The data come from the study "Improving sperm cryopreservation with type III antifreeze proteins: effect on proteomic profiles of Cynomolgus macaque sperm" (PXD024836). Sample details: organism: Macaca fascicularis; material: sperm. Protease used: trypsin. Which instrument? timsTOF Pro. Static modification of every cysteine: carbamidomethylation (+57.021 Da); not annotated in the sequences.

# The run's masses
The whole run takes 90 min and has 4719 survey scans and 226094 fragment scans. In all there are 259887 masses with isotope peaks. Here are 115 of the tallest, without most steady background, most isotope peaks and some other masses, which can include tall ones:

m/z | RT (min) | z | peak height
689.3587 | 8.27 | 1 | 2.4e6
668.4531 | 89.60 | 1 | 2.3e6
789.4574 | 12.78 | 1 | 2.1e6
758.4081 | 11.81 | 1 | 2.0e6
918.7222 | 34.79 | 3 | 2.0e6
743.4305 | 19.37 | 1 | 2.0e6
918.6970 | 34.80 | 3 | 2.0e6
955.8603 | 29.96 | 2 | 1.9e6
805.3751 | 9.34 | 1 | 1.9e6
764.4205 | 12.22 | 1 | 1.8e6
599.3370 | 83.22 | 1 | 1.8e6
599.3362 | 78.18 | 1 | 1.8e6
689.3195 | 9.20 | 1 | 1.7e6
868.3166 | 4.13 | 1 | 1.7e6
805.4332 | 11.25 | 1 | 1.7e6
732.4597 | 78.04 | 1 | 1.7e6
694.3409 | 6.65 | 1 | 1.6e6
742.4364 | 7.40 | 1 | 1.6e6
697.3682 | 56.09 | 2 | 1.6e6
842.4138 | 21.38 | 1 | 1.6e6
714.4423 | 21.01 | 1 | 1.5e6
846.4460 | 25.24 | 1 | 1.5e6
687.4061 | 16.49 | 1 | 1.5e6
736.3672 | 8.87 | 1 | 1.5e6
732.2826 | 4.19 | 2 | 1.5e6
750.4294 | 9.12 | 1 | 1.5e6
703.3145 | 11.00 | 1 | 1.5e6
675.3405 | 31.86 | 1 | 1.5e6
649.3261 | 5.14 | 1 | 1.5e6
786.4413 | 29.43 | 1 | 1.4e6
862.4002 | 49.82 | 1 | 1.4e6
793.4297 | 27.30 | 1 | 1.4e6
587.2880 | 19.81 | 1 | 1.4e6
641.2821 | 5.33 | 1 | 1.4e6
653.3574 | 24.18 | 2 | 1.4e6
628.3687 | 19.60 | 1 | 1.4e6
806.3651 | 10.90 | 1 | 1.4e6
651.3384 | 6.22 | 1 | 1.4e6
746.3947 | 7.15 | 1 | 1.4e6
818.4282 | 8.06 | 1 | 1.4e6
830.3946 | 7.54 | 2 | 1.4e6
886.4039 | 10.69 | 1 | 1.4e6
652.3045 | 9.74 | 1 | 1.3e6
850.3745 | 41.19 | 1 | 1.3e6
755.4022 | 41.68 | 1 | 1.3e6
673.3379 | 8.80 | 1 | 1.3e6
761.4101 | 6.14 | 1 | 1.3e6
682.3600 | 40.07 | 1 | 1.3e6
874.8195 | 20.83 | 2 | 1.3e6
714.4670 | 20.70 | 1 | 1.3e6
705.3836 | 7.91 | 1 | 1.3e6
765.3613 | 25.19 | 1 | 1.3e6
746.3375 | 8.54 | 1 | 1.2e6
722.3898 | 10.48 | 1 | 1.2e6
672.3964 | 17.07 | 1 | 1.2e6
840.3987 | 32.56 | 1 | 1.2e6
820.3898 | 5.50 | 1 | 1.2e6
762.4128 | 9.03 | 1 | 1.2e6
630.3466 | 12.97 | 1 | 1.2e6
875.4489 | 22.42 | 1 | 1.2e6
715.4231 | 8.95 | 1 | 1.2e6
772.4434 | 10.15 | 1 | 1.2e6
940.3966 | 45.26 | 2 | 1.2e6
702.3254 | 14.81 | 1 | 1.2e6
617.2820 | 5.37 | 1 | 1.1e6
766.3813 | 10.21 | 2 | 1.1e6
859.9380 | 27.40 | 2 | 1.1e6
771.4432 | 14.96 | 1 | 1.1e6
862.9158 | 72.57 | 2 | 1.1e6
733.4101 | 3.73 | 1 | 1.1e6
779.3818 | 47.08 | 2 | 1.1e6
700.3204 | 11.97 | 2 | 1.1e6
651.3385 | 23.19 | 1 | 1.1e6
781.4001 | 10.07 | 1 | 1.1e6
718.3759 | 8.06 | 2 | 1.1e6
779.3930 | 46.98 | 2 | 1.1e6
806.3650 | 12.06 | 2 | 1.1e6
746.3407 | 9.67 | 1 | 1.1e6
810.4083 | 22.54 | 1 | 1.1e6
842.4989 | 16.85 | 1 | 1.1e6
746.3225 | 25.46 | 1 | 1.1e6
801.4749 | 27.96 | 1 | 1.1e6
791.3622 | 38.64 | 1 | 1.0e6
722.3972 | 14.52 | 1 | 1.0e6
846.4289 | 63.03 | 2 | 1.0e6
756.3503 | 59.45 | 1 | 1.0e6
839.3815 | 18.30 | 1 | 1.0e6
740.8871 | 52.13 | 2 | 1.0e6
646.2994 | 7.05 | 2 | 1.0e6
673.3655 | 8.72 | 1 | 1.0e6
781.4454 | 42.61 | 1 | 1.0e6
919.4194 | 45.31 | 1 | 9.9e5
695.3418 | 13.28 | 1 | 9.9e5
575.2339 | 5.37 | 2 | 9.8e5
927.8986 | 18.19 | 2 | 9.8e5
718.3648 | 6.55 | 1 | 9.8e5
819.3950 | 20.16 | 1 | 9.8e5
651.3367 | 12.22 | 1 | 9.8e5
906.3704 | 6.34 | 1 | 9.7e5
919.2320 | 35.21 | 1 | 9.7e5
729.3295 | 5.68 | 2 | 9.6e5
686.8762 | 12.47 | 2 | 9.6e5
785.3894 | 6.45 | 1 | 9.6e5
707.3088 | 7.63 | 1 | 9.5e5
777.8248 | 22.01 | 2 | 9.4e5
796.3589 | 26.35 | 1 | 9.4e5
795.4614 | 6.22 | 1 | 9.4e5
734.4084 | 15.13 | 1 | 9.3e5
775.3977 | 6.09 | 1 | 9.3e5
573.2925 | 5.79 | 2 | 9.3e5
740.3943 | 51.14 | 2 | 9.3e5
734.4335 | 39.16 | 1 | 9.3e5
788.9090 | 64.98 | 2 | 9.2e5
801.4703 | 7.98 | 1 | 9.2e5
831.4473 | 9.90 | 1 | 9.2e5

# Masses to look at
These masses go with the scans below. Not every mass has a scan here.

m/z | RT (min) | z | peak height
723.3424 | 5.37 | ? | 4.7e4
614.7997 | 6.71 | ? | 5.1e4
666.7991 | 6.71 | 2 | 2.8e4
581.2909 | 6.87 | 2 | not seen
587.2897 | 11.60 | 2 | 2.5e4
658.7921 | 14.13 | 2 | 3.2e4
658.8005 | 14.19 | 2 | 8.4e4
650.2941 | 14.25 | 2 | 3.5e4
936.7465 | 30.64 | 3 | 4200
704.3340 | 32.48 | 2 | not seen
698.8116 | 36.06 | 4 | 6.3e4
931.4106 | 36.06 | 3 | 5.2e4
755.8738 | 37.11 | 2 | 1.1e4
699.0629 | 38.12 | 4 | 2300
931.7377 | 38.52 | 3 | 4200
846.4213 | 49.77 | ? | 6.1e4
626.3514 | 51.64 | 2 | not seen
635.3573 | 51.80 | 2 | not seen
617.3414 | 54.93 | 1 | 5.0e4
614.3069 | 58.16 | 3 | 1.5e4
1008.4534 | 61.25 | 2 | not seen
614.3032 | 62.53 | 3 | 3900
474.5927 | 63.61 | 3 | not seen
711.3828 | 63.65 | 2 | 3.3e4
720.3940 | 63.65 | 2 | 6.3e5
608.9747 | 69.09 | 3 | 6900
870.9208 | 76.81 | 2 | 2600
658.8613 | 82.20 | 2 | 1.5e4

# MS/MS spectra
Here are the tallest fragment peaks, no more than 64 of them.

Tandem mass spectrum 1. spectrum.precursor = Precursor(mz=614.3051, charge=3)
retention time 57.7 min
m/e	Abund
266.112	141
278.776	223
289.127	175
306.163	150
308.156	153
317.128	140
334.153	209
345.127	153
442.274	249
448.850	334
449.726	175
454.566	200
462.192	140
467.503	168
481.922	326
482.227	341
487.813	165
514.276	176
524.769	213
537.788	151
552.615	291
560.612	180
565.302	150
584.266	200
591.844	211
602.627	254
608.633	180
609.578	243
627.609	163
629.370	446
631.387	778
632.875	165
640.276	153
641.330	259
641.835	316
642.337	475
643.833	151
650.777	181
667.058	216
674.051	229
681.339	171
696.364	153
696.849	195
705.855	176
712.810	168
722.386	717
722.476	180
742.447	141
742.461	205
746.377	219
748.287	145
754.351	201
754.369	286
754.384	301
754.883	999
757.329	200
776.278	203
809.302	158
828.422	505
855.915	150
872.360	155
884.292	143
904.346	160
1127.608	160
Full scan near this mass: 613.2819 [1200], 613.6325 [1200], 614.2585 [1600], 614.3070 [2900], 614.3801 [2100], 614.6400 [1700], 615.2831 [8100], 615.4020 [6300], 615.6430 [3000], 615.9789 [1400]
ID: WFPEGPTHM(ox)LPLLMR
Assignment confidence: fairly confident
Close rivals: none
Peak assignments:
* 289.127 = y2-NH3
* 306.163 = y2
* 334.153 = b2
* 608.633 = prec-NH3^3
* 629.370 = y5
* 641.330 = y11^2
* 641.835 = y11^2+i
* 642.337 = y11^2+2i
* 696.849 = y12-H2O^2
* 705.855 = y12^2
* 722.386 = y13-CH4SO^2
* 742.461 = y6
* 754.384 = y13^2
* 1127.608 = y9

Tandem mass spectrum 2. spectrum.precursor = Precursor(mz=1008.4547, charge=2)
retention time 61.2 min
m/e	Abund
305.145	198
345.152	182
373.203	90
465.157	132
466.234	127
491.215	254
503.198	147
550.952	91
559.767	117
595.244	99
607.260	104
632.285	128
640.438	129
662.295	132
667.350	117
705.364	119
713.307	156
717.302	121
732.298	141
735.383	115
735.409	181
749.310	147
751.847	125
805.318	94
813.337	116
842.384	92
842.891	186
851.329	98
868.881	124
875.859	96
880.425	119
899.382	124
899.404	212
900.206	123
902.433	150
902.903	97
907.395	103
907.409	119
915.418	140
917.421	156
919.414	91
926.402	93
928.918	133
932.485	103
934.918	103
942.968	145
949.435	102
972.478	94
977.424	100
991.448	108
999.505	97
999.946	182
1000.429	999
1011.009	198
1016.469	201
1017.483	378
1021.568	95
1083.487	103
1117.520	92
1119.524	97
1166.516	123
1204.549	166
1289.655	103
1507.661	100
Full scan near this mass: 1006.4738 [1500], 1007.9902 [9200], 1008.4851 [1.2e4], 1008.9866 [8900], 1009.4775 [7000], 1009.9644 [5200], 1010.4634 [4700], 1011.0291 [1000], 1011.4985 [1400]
ID: LVSSPCCIVTSTYGWTAN
Assignment confidence: fairly confident
Close rivals: none
Peak assignments:
* 305.145 = y3
* 345.152 = internal GWT
* 491.215 = y4
* 899.382 = y8
* 899.404 = b8-H2O
* 917.421 = b8
* 999.946 = prec-NH3^2
* 1000.429 = y9
* 1016.469 = b9
* 1117.520 = b10
* 1204.549 = b11
* 1507.661 = b14-H2O

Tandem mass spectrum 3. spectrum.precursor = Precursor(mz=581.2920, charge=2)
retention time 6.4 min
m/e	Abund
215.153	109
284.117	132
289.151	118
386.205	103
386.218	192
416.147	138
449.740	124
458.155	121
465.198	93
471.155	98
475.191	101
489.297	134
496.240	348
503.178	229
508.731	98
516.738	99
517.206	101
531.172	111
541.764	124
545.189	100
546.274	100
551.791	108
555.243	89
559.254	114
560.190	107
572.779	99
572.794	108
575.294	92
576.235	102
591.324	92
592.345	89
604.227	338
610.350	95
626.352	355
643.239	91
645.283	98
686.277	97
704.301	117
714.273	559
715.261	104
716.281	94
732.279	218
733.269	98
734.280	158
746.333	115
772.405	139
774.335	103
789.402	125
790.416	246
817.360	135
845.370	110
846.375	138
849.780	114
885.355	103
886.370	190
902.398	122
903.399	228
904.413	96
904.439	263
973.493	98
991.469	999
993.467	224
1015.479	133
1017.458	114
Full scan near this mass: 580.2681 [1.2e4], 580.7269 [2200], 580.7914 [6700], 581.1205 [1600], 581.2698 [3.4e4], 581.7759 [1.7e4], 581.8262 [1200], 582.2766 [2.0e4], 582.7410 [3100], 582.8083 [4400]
ID: AVSDYHTQIK
Assignment confidence: confident
Close rivals: none
Peak assignments:
* 386.205 = y6-H2O^2
* 489.297 = y4
* 496.240 = y8^2
* 572.779 = prec-NH3^2
* 626.352 = y5
* 746.333 = a7
* 772.405 = y6-NH3
* 774.335 = b7
* 789.402 = y6
* 885.355 = b8-NH3
* 902.398 = b8
* 904.439 = y7
* 991.469 = y8
* 1015.479 = b9

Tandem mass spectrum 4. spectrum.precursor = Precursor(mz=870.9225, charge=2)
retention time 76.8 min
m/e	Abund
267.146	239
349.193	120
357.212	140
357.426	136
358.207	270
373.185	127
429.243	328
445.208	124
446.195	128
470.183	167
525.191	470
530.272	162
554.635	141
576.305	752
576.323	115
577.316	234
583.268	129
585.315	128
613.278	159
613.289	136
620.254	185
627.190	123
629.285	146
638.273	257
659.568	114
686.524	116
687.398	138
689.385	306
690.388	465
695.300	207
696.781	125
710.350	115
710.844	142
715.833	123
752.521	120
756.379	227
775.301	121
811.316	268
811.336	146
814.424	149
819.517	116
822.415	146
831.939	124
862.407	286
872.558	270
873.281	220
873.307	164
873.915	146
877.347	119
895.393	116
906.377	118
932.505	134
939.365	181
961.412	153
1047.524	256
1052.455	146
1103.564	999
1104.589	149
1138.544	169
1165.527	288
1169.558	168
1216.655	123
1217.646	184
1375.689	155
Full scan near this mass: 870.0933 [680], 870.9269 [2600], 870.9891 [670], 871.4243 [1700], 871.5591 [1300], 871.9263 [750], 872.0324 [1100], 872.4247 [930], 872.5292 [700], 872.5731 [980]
ID: FFDDLGDELLFAKPN
Assignment confidence: confident
Close rivals: none
Peak assignments:
* 267.146 = a2
* 358.207 = y3
* 429.243 = y4
* 525.191 = b4
* 576.305 = y5
* 620.254 = b5-H2O
* 638.273 = b5
* 689.385 = y6
* 695.300 = b6
* 756.379 = b13^2
* 862.407 = prec-NH3^2
* 939.365 = b8
* 1052.455 = b9
* 1103.564 = y10
* 1165.527 = b10
* 1216.655 = y11

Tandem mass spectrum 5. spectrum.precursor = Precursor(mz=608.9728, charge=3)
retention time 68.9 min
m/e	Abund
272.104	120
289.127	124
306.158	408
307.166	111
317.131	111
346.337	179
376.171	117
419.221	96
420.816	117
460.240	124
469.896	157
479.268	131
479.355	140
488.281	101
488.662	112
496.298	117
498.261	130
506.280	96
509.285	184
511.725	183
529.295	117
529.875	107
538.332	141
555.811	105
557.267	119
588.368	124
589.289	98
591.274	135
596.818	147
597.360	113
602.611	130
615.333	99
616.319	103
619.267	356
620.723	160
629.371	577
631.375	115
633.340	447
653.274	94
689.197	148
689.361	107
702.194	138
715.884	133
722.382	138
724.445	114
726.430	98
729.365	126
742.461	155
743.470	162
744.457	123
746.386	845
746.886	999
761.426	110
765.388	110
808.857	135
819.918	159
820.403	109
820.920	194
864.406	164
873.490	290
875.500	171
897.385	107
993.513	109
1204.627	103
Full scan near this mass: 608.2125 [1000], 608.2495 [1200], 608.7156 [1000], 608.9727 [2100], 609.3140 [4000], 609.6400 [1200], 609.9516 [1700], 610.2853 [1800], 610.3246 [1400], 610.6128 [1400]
Relative to scan 1, the neutral mass is about 16.00 Da lighter. Shared peaks include that scan's y2, y5 and y6. Shifted by that mass, divided by the ion's charge: scan 1's y11^2 to 633.340, y13^2 to 746.386.
ID: WFPEGPTHMLPLLMR
Assignment confidence: confident
Close rivals: none
Peak assignments:
* 289.127 = y2-NH3
* 306.158 = y2
* 629.371 = y5
* 633.340 = y11^2
* 742.461 = y6
* 746.386 = y13^2
* 746.886 = y13^2+i
* 819.918 = y14^2
* 873.490 = y7
* 993.513 = y8-NH3

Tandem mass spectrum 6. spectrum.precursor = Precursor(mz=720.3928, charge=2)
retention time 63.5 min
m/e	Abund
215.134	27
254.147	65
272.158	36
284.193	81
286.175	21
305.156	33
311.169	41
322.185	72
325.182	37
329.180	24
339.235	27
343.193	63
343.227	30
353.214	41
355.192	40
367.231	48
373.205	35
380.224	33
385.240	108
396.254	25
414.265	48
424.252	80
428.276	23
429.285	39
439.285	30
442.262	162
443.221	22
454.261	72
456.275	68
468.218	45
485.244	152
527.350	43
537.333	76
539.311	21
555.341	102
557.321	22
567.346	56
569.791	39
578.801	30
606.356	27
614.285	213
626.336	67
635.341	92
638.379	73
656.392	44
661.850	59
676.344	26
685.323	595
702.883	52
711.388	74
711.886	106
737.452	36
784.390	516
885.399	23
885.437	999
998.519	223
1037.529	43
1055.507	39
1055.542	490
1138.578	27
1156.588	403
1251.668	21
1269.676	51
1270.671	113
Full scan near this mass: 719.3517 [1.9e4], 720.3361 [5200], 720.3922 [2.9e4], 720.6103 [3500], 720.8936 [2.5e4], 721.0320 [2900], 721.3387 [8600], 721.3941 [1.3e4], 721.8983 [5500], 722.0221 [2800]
ID: VALTGLTVAEYFR
Assignment confidence: confident
Close rivals: none
Peak assignments:
* 254.147 = internal LTG-H2O
* 272.158 = internal LTG
* 284.193 = b3
* 286.175 = internal ALT
* 305.156 = y2-NH3
* 322.185 = y2
* 343.193 = internal ALTG
* 367.231 = b4-H2O
* 373.205 = internal TGLT
* 385.240 = b4
* 414.265 = a5
* 424.252 = b5-H2O
* 442.262 = b5
* 443.221 = y7^2
* 468.218 = y3-NH3
* 485.244 = y3
* 527.350 = a6
* 537.333 = b6-H2O
* 555.341 = b6
* 569.791 = y10-H2O^2
* 578.801 = y10^2
* 614.285 = y4
* 626.336 = y11-H2O^2
* 635.341 = y11^2
* 638.379 = b7-H2O
* 656.392 = b7
* 661.850 = y12-H2O^2
* 685.323 = y5
* 711.388 = prec-H2O^2
* 711.886 = prec-NH3^2
* 737.452 = b8-H2O
* 784.390 = y6
* 885.437 = y7
* 998.519 = y8
* 1037.529 = y9-H2O
* 1055.542 = y9
* 1138.578 = y10-H2O
* 1156.588 = y10
* 1251.668 = y11-H2O
* 1269.676 = y11

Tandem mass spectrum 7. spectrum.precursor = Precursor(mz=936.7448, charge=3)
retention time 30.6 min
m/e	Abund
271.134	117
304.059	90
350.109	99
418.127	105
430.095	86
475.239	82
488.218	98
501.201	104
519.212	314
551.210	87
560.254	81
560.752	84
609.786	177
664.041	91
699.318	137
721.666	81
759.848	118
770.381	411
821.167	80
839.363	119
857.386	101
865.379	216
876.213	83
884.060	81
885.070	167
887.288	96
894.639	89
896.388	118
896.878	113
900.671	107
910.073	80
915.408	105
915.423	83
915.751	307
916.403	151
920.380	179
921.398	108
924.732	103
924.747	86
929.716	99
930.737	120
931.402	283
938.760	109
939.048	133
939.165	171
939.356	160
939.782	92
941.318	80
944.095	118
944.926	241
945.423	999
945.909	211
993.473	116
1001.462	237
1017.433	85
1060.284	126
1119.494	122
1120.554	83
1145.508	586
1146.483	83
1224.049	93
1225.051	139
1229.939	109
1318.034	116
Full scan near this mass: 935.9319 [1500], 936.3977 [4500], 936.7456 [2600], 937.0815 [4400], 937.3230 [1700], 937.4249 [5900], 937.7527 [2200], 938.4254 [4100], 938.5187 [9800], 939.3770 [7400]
ID: ASGM(ox)GVCQLPGESHYVSFDGSNHSIR
Assignment confidence: fairly confident
Close rivals: none
Peak assignments:
* 501.201 = b6-H2O
* 519.212 = b6
* 560.254 = y10^2
* 560.752 = y10^2+i
* 609.786 = y11^2
* 759.848 = y13^2
* 770.381 = y7
* 896.388 = y16^2
* 915.408 = prec-CH4SO^3
* 920.380 = b9
* 930.737 = prec-H2O^3
* 944.926 = y17^2
* 1001.462 = y18^2
* 1017.433 = b10
* 1119.494 = y10
* 1145.508 = y20^2

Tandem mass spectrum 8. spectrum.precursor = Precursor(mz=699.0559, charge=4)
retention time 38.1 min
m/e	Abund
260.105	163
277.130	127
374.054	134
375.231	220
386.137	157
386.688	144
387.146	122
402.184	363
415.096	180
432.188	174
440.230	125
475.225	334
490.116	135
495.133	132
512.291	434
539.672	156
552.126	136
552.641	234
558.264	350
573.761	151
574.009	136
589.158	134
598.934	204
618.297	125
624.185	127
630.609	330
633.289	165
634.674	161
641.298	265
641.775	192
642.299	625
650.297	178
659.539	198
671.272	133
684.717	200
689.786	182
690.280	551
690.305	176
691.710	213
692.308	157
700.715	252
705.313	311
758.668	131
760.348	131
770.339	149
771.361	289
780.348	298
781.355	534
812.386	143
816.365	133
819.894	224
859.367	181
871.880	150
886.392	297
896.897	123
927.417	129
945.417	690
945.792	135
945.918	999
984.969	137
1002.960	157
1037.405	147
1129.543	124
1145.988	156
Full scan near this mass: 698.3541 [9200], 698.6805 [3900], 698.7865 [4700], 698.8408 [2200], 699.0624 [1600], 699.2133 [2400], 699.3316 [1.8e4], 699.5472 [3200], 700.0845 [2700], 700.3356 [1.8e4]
ID: ASGMGVCQLPGESHYVSFDGSN(deam)HSIR
Assignment confidence: fairly confident
Close rivals: none
Peak assignments:
* 375.231 = y3
* 512.291 = y4
* 630.609 = y17^3
* 659.539 = y24^4
* 671.272 = internal PGESHY
* 760.348 = y13^2
* 771.361 = y7
* 816.365 = y22^3
* 859.367 = y15-H2O^2
* 871.880 = b17-H2O^2
* 886.392 = y8
* 896.897 = y16^2
* 945.417 = y17^2
* 945.918 = b18-NH3^2
* 1145.988 = y20^2

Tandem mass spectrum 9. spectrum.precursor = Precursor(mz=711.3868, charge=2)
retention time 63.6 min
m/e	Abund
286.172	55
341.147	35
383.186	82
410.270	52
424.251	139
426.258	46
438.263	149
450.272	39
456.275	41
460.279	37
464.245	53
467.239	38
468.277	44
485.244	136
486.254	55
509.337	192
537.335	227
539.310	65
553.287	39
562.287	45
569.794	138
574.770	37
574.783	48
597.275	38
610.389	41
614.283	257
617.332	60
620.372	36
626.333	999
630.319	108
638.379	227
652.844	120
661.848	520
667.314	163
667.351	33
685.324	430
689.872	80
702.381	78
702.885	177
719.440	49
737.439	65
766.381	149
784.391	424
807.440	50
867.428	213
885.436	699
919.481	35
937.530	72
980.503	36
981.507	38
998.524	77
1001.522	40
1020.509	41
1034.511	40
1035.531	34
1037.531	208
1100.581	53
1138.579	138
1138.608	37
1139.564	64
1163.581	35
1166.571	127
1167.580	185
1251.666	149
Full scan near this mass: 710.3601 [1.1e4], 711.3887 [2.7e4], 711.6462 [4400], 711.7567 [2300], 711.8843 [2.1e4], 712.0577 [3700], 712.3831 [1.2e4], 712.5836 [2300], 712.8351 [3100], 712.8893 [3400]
ID: no reliable match

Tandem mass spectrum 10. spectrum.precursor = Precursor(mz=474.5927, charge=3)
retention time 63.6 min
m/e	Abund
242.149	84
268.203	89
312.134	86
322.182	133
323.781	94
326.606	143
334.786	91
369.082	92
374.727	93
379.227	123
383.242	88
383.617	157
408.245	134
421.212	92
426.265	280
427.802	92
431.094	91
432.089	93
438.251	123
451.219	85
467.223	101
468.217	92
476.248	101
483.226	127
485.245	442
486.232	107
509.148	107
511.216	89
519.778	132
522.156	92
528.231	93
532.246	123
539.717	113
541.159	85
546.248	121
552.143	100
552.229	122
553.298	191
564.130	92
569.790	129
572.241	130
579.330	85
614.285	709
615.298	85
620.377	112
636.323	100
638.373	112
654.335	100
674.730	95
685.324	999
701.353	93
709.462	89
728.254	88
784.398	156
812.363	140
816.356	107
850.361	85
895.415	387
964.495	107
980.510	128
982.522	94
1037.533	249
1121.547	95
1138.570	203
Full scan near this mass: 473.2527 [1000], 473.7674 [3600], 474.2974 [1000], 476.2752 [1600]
Relative to scan 6, this peptide measures about 18.01 Da lighter. The peaks in common include that scan's y2, y3, y4, y5 and y6. Shifted by that mass, divided by the ion's charge: that scan's b7 to 638.373, y8 to 980.510, y9 to 1037.533, y10 to 1138.570, y10^2 to 569.790.
ID: VALTGLT(-h2o)VAEYFR
Assignment confidence: leaning
Close rivals: none
Peak assignments:
* 322.182 = y2
* 468.217 = y3-NH3
* 485.245 = y3
* 511.216 = internal AEYF
* 569.790 = y10^2
* 614.285 = y4
* 620.377 = b7-H2O
* 638.373 = b7
* 685.324 = y5
* 784.398 = y6
* 980.510 = y8
* 1037.533 = y9
* 1121.547 = y10-NH3
* 1138.570 = y10

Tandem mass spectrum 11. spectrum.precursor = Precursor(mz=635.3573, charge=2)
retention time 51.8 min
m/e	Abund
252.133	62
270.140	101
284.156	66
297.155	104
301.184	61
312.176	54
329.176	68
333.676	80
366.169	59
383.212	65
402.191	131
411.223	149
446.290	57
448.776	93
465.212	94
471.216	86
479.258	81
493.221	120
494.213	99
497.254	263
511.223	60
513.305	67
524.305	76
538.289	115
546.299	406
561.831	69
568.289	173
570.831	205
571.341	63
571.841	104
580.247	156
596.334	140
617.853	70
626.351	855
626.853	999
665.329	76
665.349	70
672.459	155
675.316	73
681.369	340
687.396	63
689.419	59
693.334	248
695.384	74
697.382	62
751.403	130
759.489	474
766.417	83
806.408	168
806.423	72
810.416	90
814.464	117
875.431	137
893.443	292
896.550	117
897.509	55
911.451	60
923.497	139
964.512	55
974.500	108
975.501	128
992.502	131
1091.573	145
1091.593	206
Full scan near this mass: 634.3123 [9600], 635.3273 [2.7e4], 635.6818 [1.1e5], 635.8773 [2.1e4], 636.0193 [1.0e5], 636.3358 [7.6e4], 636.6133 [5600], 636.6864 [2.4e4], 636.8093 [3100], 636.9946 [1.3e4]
ID: EPFHSILSVLK
Assignment confidence: confident
Close rivals: none
Peak assignments:
* 446.290 = y4
* 448.776 = y8^2
* 511.223 = b4
* 513.305 = y9-H2O^2
* 561.831 = y10-H2O^2
* 570.831 = y10^2
* 580.247 = b5-H2O
* 626.351 = prec-H2O^2
* 626.853 = prec-H2O^2+i
* 672.459 = y6
* 693.334 = b6-H2O
* 695.384 = internal PFHSIL
* 759.489 = y7
* 806.408 = b7-H2O
* 893.443 = b8-H2O
* 896.550 = y8
* 911.451 = b8
* 992.502 = b9-H2O
Probable co-eluting peptide: ISSVQSIVPALEIANAHR (3+), giving y2 312.176, y3 383.212, y4 497.254, y5 568.289, y6 681.369, y7 810.416, y8 923.497

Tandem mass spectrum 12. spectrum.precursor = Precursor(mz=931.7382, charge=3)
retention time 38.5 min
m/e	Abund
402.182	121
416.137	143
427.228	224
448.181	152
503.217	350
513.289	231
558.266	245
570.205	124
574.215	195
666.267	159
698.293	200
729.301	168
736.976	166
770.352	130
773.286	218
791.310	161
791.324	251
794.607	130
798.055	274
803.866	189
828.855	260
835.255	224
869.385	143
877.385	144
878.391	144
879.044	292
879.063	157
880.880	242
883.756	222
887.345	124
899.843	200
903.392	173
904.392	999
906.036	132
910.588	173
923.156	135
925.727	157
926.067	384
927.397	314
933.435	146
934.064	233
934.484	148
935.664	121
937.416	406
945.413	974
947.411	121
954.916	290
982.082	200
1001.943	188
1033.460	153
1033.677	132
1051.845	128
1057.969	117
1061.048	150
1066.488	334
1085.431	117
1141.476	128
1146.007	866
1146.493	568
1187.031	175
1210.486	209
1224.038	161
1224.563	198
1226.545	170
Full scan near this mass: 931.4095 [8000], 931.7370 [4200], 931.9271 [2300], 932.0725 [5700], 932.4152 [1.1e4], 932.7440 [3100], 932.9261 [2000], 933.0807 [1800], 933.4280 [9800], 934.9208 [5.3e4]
ID: ASGMGVCQLPGESHYVSFDGSN(deam)HSIR
Assignment confidence: tentative
Close rivals: none
Peak assignments:
* 503.217 = b6
* 773.286 = b8-H2O
* 791.324 = b8
* 803.866 = y14^2
* 828.855 = b16-NH3^2
* 869.385 = y8-NH3
* 880.880 = b17^2
* 904.392 = b9
* 925.727 = prec-H2O^3
* 926.067 = prec-NH3^3
* 945.413 = y17^2
* 1001.943 = y18^2
* 1033.460 = y9
* 1141.476 = b22^2
* 1146.007 = y20^2
* 1187.031 = y21-NH3^2
* 1224.038 = y22^2

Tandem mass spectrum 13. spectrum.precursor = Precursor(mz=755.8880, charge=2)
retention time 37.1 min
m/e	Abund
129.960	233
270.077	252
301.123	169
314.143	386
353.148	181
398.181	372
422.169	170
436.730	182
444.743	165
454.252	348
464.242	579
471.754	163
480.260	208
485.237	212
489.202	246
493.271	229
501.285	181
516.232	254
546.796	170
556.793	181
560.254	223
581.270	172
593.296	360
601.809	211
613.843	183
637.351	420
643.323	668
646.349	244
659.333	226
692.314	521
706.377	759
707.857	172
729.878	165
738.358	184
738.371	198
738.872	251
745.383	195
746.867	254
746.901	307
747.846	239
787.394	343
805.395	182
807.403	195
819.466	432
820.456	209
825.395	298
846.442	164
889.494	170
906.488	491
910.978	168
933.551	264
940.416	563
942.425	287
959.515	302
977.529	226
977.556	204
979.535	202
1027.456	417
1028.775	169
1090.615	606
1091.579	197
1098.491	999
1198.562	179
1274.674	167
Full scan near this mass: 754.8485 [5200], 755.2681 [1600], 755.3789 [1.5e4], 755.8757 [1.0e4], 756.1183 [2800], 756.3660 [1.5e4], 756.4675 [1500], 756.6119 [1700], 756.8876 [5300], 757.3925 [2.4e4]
ID: SAHTPVIISALNSSN
Assignment confidence: confident
Close rivals: none
Peak assignments:
* 444.743 = b9-H2O^2
* 480.260 = b10-H2O^2
* 516.232 = y5-H2O
* 593.296 = b6
* 637.351 = b13-H2O^2
* 646.349 = b13^2
* 692.314 = y7
* 706.377 = b7
* 787.394 = y8-H2O
* 805.395 = y8
* 819.466 = b8
* 906.488 = b9
* 959.515 = b10-H2O
* 977.529 = b10
* 1090.615 = b11
* 1274.674 = b13-NH3

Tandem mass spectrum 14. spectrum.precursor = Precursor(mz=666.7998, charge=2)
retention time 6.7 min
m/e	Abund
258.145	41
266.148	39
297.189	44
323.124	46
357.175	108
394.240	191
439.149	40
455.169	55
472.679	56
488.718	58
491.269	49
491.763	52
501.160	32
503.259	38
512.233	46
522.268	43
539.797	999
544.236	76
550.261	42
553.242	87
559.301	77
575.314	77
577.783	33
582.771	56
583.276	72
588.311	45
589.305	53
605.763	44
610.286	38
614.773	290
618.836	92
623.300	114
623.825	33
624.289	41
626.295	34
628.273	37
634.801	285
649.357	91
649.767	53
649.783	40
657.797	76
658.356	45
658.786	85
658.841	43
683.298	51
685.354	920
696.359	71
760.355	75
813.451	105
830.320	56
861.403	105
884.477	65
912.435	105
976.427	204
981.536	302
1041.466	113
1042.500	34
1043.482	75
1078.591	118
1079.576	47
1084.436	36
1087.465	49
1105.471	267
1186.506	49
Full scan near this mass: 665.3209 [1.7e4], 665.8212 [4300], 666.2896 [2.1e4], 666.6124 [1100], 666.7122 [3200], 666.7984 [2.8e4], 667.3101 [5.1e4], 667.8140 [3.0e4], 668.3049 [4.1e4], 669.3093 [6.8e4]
ID: NLEDTHM(ox)SLEK
Assignment confidence: confident
Close rivals: none
Peak assignments:
* 258.145 = y2-H2O
* 357.175 = b3
* 455.169 = b4-NH3
* 472.679 = b8^2
* 488.718 = y8^2
* 544.236 = y9-H2O^2
* 553.242 = y9^2
* 559.301 = y5-CH4SO
* 623.300 = y5
* 634.801 = prec-CH4SO^2
* 657.797 = prec-H2O^2
* 696.359 = y6-CH4SO
* 760.355 = y6
* 861.403 = y7
* 912.435 = y8-CH4SO
* 976.427 = y8
* 1041.466 = y9-CH4SO
* 1087.465 = y9-H2O
* 1105.471 = y9
* 1186.506 = b10

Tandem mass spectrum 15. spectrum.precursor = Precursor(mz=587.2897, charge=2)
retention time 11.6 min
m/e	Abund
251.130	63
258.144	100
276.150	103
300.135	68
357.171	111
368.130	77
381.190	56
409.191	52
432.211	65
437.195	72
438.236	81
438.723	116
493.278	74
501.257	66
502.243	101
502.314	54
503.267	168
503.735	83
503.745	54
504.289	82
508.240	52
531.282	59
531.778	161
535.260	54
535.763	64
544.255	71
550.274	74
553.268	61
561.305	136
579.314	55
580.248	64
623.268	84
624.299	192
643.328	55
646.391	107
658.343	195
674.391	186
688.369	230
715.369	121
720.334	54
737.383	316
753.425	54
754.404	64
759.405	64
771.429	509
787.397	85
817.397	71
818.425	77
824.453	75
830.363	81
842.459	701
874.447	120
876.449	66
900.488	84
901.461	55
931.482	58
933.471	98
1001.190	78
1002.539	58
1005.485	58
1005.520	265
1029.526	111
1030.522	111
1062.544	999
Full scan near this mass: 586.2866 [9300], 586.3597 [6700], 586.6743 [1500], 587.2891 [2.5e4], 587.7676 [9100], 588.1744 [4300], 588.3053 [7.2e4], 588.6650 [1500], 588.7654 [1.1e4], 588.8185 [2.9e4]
ID: PAMHIAYQSR
Assignment confidence: fairly confident
Close rivals: none
Peak assignments:
* 300.135 = b3
* 437.195 = b4
* 535.260 = y4-H2O
* 550.274 = b5
* 553.268 = y4
* 624.299 = y5
* 737.383 = y6
* 874.447 = y7
* 1005.485 = y8

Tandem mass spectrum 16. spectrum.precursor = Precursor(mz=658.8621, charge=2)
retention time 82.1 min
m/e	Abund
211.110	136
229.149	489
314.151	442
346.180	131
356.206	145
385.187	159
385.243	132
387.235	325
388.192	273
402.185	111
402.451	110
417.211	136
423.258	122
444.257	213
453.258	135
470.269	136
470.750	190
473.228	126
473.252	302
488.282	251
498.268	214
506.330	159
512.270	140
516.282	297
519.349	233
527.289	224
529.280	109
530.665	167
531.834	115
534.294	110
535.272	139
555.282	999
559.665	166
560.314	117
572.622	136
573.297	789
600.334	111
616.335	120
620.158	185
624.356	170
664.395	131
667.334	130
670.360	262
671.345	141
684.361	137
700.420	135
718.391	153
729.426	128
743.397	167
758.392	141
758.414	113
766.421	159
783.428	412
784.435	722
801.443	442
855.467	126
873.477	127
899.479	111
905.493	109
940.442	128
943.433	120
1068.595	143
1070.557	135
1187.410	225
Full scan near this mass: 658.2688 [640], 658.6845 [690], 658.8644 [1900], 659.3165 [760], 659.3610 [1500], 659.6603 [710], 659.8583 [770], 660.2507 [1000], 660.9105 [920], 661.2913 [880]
ID: VMTIAPGLFGTPL
Assignment confidence: leaning
Close rivals: none
Peak assignments:
* 229.149 = y2
* 314.151 = b3-H2O
* 498.268 = b5-H2O
* 516.282 = b5
* 534.294 = y5
* 670.360 = b7
* 783.428 = b8
* 801.443 = y8
* 1068.595 = y11-H2O
* 1070.557 = b11-H2O

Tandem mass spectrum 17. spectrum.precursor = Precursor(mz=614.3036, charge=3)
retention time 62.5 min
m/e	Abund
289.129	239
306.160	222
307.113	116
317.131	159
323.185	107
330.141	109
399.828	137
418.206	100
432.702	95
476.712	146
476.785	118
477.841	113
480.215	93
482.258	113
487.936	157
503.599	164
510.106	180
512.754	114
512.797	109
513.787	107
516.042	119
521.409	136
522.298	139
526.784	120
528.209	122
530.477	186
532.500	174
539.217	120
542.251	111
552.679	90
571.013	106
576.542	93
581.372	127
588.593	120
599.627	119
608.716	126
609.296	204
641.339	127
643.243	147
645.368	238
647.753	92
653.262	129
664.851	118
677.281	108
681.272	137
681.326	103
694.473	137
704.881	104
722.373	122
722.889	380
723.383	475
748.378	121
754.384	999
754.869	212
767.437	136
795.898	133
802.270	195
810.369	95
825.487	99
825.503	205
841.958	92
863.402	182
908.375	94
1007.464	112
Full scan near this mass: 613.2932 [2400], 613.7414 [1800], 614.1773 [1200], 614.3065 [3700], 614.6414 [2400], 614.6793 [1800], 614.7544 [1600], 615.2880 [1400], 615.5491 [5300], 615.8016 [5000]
Against scan 5, this peptide measures about 15.99 Da heavier. Shifted by that mass, divided by the ion's charge: that scan's y5 to 645.368, y11^2 to 641.339, y13^2 to 754.384.
ID: WFPEGPTHMLPLLM(ox)R
Assignment confidence: fairly confident
Close rivals: none
Peak assignments:
* 306.160 = a2
* 323.185 = y5^2
* 418.206 = y3-NH3
* 476.712 = b8^2
* 581.372 = y5-CH4SO
* 641.339 = y11^2
* 645.368 = y5
* 754.384 = y13^2
* 825.487 = y7-CH4SO

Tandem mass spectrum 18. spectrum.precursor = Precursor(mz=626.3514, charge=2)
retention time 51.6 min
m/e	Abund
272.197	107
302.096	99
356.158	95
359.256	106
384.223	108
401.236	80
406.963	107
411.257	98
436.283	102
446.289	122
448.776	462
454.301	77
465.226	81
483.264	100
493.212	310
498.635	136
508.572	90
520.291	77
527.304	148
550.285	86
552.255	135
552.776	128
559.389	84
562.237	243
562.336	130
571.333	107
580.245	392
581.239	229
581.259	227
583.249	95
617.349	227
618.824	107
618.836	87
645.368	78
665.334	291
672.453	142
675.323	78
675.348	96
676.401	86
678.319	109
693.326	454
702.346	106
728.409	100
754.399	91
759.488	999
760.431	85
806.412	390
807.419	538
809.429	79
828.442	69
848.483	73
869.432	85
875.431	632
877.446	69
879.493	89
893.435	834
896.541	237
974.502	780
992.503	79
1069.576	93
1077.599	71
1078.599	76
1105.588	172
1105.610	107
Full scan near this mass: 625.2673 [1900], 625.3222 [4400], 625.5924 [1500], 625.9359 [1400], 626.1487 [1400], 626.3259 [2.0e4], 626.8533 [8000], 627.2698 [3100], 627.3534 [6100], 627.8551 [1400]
Against scan 11, this peptide measures about 18.01 Da lighter. Recurring here: that scan's y4, y6, y7, y8 and y8^2. Moved by the same mass: that scan's b4 to 493.212, b8 to 893.435.
ID: (pyro)-EPFHSILSVLK
Assignment confidence: leaning
Close rivals: none
Peak assignments:
* 356.158 = b3
* 359.256 = y3
* 401.236 = internal SILS
* 446.289 = y4
* 448.776 = y8^2
* 493.212 = b4
* 562.237 = b5-H2O
* 562.336 = y10-NH3^2
* 580.245 = b5
* 617.349 = prec-H2O^2
* 665.334 = a6
* 672.453 = y6
* 675.323 = b6-H2O
* 693.326 = b6
* 759.488 = y7
* 806.412 = b7
* 875.431 = b8-H2O
* 893.435 = b8
* 896.541 = y8
* 974.502 = b9-H2O
* 992.503 = b9
* 1077.599 = a10
* 1078.599 = a10+i
* 1105.610 = b10

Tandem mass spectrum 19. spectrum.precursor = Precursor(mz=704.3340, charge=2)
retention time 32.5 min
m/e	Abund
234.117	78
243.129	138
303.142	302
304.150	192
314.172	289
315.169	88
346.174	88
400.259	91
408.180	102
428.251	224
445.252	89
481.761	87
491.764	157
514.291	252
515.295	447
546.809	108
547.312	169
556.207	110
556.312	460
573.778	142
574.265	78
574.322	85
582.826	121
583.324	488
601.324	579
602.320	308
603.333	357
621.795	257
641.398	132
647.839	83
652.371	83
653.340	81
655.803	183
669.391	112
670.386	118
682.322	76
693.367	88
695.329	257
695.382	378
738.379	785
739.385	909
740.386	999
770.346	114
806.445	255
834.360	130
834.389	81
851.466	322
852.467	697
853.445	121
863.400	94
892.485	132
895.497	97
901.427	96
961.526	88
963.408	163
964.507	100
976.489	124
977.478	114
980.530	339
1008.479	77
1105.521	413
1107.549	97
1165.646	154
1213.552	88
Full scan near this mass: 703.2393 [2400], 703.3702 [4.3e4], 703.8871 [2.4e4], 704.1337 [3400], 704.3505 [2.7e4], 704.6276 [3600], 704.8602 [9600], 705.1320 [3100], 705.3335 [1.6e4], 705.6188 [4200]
ID: PPLHESMALEHF
Assignment confidence: fairly confident
Close rivals: none
Peak assignments:
* 303.142 = y2
* 445.252 = b4
* 621.795 = b11^2
* 655.803 = y11^2
* 695.329 = prec-H2O^2
* 863.400 = b8
* 963.408 = y8
* 976.489 = b9
* 1105.521 = b10
* 1213.552 = y10

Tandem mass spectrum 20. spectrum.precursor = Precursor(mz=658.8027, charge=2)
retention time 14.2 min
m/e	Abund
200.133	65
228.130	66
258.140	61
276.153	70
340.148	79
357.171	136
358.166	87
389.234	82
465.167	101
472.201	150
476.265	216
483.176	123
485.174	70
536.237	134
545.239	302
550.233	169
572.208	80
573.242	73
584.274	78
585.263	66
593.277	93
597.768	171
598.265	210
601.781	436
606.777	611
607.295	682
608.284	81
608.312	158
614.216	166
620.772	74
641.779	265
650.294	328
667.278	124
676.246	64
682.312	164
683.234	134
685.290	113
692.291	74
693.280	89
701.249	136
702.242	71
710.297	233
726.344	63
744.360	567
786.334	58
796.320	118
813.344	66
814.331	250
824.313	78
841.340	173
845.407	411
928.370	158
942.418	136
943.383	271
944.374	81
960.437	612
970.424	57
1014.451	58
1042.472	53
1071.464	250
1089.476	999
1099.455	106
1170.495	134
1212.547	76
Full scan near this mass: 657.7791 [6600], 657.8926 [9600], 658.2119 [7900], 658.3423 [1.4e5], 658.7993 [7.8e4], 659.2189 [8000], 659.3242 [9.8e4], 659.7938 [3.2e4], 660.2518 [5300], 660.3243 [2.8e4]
Relative to scan 14, the neutral mass is about 15.99 Da lighter. Recurring here: that scan's b3. Shifted by that mass: that scan's b10 to 1170.495, y6 to 744.360, y7 to 845.407, y8 to 960.437, y9 to 1089.476.
ID: NLEDTHMSLEK
Assignment confidence: confident
Close rivals: none
Peak assignments:
* 200.133 = a2
* 228.130 = b2
* 258.140 = y2-H2O
* 276.153 = y2
* 340.148 = b3-NH3
* 357.171 = b3
* 389.234 = y3
* 472.201 = b4
* 476.265 = y4
* 483.176 = internal EDTH
* 485.174 = internal DTHM
* 536.237 = y9-H2O^2
* 545.239 = y9^2
* 573.242 = b5
* 601.781 = y10^2
* 650.294 = prec-NH3^2
* 692.291 = b6-H2O
* 693.280 = b6-NH3
* 710.297 = b6
* 726.344 = y6-H2O
* 744.360 = y6
* 813.344 = a7
* 824.313 = b7-NH3
* 841.340 = b7
* 845.407 = y7
* 928.370 = b8
* 942.418 = y8-H2O
* 960.437 = y8
* 1071.464 = y9-H2O
* 1089.476 = y9
* 1170.495 = b10

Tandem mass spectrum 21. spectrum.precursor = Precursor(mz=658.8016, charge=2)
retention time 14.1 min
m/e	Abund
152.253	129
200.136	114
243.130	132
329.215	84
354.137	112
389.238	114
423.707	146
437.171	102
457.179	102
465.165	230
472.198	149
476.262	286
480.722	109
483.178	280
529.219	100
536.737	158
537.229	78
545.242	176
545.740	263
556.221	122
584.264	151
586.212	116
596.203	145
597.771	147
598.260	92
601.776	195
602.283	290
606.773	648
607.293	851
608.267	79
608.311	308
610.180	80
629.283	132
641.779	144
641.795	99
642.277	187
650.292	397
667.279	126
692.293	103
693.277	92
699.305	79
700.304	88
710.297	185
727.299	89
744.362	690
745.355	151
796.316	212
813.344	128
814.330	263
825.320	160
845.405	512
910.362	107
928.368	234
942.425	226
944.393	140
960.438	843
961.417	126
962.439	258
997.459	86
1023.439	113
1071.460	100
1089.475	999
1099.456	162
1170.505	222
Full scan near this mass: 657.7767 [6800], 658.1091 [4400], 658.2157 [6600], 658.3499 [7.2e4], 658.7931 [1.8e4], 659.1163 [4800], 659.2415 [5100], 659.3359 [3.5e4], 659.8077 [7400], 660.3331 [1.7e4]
The same precursor as scan 20 and at about the same time. The peaks in common include scan 20's y3, y4, y6, y7, y8, y9, y9^2 and y10^2.
ID: NLEDTHMSLEK
Assignment confidence: confident
Close rivals: none
Peak assignments:
* 200.136 = a2
* 243.130 = internal LE
* 354.137 = internal DTH
* 389.238 = y3
* 457.179 = internal THMS
* 472.198 = b4
* 476.262 = y4
* 480.722 = y8^2
* 483.178 = internal EDTH
* 536.737 = y9-NH3^2
* 545.242 = y9^2
* 556.221 = b5-NH3
* 601.776 = y10^2
* 602.283 = y10^2+i
* 607.293 = y5
* 650.292 = prec-NH3^2
* 692.293 = b6-H2O
* 693.277 = b6-NH3
* 710.297 = b6
* 744.362 = y6
* 845.405 = y7
* 910.362 = b8-H2O
* 928.368 = b8
* 942.425 = y8-H2O
* 960.438 = y8
* 1023.439 = b9-H2O
* 1071.460 = y9-H2O
* 1089.475 = y9
* 1170.505 = b10

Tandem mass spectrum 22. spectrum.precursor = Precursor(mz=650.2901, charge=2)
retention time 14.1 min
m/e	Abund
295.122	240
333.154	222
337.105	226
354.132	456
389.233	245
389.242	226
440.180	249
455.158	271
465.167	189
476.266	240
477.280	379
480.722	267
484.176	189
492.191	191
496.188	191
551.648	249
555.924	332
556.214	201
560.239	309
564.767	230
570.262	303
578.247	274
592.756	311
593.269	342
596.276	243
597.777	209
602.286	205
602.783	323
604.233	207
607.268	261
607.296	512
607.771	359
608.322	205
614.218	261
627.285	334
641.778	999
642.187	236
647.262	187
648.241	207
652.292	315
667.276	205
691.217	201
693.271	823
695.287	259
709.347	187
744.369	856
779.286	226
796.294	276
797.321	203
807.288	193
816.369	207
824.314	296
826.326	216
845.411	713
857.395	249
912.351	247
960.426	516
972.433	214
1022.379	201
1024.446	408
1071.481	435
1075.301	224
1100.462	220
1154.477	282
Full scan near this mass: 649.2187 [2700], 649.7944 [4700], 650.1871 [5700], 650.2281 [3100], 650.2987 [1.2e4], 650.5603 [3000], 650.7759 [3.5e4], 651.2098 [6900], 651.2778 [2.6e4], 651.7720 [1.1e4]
Compared with scan 21, the neutral mass is about 17.02 Da lighter. Shared peaks include that scan's y3, y4, y5, y6, y7, y8 and y8^2. Shifted by that mass: scan 21's b6 to 693.271.
ID: N(-nh3)LEDTHMSLEK
Assignment confidence: tentative
Close rivals: none
Peak assignments:
* 389.242 = y3
* 476.266 = y4
* 480.722 = y8^2
* 556.214 = b5
* 593.269 = y10-NH3^2
* 607.296 = y5
* 641.778 = prec-NH3^2
* 693.271 = b6
* 744.369 = y6
* 807.288 = b7-NH3
* 824.314 = b7
* 845.411 = y7
* 960.426 = y8
* 1024.446 = b9
* 1071.481 = y9-H2O

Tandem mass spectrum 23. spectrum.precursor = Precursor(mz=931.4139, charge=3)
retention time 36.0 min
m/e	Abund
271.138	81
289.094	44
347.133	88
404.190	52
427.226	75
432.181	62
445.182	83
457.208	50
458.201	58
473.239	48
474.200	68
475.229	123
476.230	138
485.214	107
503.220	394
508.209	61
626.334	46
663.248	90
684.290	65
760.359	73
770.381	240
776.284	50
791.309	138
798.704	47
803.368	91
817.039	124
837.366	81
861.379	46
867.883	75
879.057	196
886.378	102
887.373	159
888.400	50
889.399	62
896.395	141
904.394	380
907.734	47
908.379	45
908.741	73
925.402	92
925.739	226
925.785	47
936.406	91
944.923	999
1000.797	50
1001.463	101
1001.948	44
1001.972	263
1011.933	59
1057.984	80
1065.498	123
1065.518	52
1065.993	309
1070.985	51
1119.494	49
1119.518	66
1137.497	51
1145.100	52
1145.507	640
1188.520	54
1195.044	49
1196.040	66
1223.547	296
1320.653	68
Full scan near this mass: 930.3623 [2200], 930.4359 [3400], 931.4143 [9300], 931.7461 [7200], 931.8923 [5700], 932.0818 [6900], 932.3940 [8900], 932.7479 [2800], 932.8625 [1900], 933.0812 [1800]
Relative to scan 8, the neutral mass is about 0.97 Da lighter. Shifted by that mass, divided by the ion's charge: that scan's y7 to 770.381, y16^2 to 896.395, y17^2 to 944.923, y20^2 to 1145.507.
ID: ASGMGVCQLPGESHYVSFDGSNHSIR
Assignment confidence: fairly confident
Close rivals: none
Peak assignments:
* 289.094 = internal CQ
* 347.133 = b4
* 445.182 = internal GVCQ
* 475.229 = a6
* 485.214 = b6-H2O
* 503.220 = b6
* 508.209 = internal PGESH
* 626.334 = y5
* 663.248 = b7
* 770.381 = y7
* 791.309 = b8
* 803.368 = y14^2
* 837.366 = b16^2
* 867.883 = y15^2
* 886.378 = b9-H2O
* 887.373 = b9-NH3
* 896.395 = y16^2
* 904.394 = b9
* 907.734 = y25^3
* 925.402 = prec-H2O^3
* 925.739 = prec-NH3^3
* 936.406 = y17-NH3^2
* 944.923 = y17^2
* 1001.463 = b10
* 1011.933 = b19^2
* 1065.498 = y19^2
* 1065.993 = y19^2+i
* 1119.518 = y10
* 1145.507 = y20^2
* 1195.044 = y21^2
* 1223.547 = y22^2

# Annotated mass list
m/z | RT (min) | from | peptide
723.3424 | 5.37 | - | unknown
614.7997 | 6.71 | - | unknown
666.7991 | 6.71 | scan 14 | NLEDTHM(ox)SLEK
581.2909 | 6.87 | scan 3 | AVSDYHTQIK
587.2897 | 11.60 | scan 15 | PAMHIAYQSR
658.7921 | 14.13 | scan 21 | NLEDTHMSLEK
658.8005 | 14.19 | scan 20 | NLEDTHMSLEK
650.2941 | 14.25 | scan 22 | N(-nh3)LEDTHMSLEK (uncertain)
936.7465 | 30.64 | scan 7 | ASGM(ox)GVCQLPGESHYVSFDGSNHSIR
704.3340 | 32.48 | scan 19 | PPLHESMALEHF
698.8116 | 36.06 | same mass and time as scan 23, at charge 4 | ASGMGVCQLPGESHYVSFDGSNHSIR
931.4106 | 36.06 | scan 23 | ASGMGVCQLPGESHYVSFDGSNHSIR
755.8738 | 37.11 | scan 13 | SAHTPVIISALNSSN
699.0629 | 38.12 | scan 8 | ASGMGVCQLPGESHYVSFDGSN(deam)HSIR
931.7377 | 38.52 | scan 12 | ASGMGVCQLPGESHYVSFDGSN(deam)HSIR (uncertain)
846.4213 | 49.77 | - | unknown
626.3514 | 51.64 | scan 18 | (pyro)-EPFHSILSVLK (uncertain)
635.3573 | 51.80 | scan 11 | EPFHSILSVLK
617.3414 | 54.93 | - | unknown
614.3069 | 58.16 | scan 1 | WFPEGPTHM(ox)LPLLMR
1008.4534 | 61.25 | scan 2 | LVSSPCCIVTSTYGWTAN
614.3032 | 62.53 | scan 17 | WFPEGPTHMLPLLM(ox)R
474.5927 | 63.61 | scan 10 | VALTGLT(-h2o)VAEYFR (uncertain)
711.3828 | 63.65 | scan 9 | unknown
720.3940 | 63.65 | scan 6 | VALTGLTVAEYFR
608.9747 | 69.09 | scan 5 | WFPEGPTHMLPLLMR
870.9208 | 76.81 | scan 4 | FFDDLGDELLFAKPN
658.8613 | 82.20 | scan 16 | VMTIAPGLFGTPL (uncertain)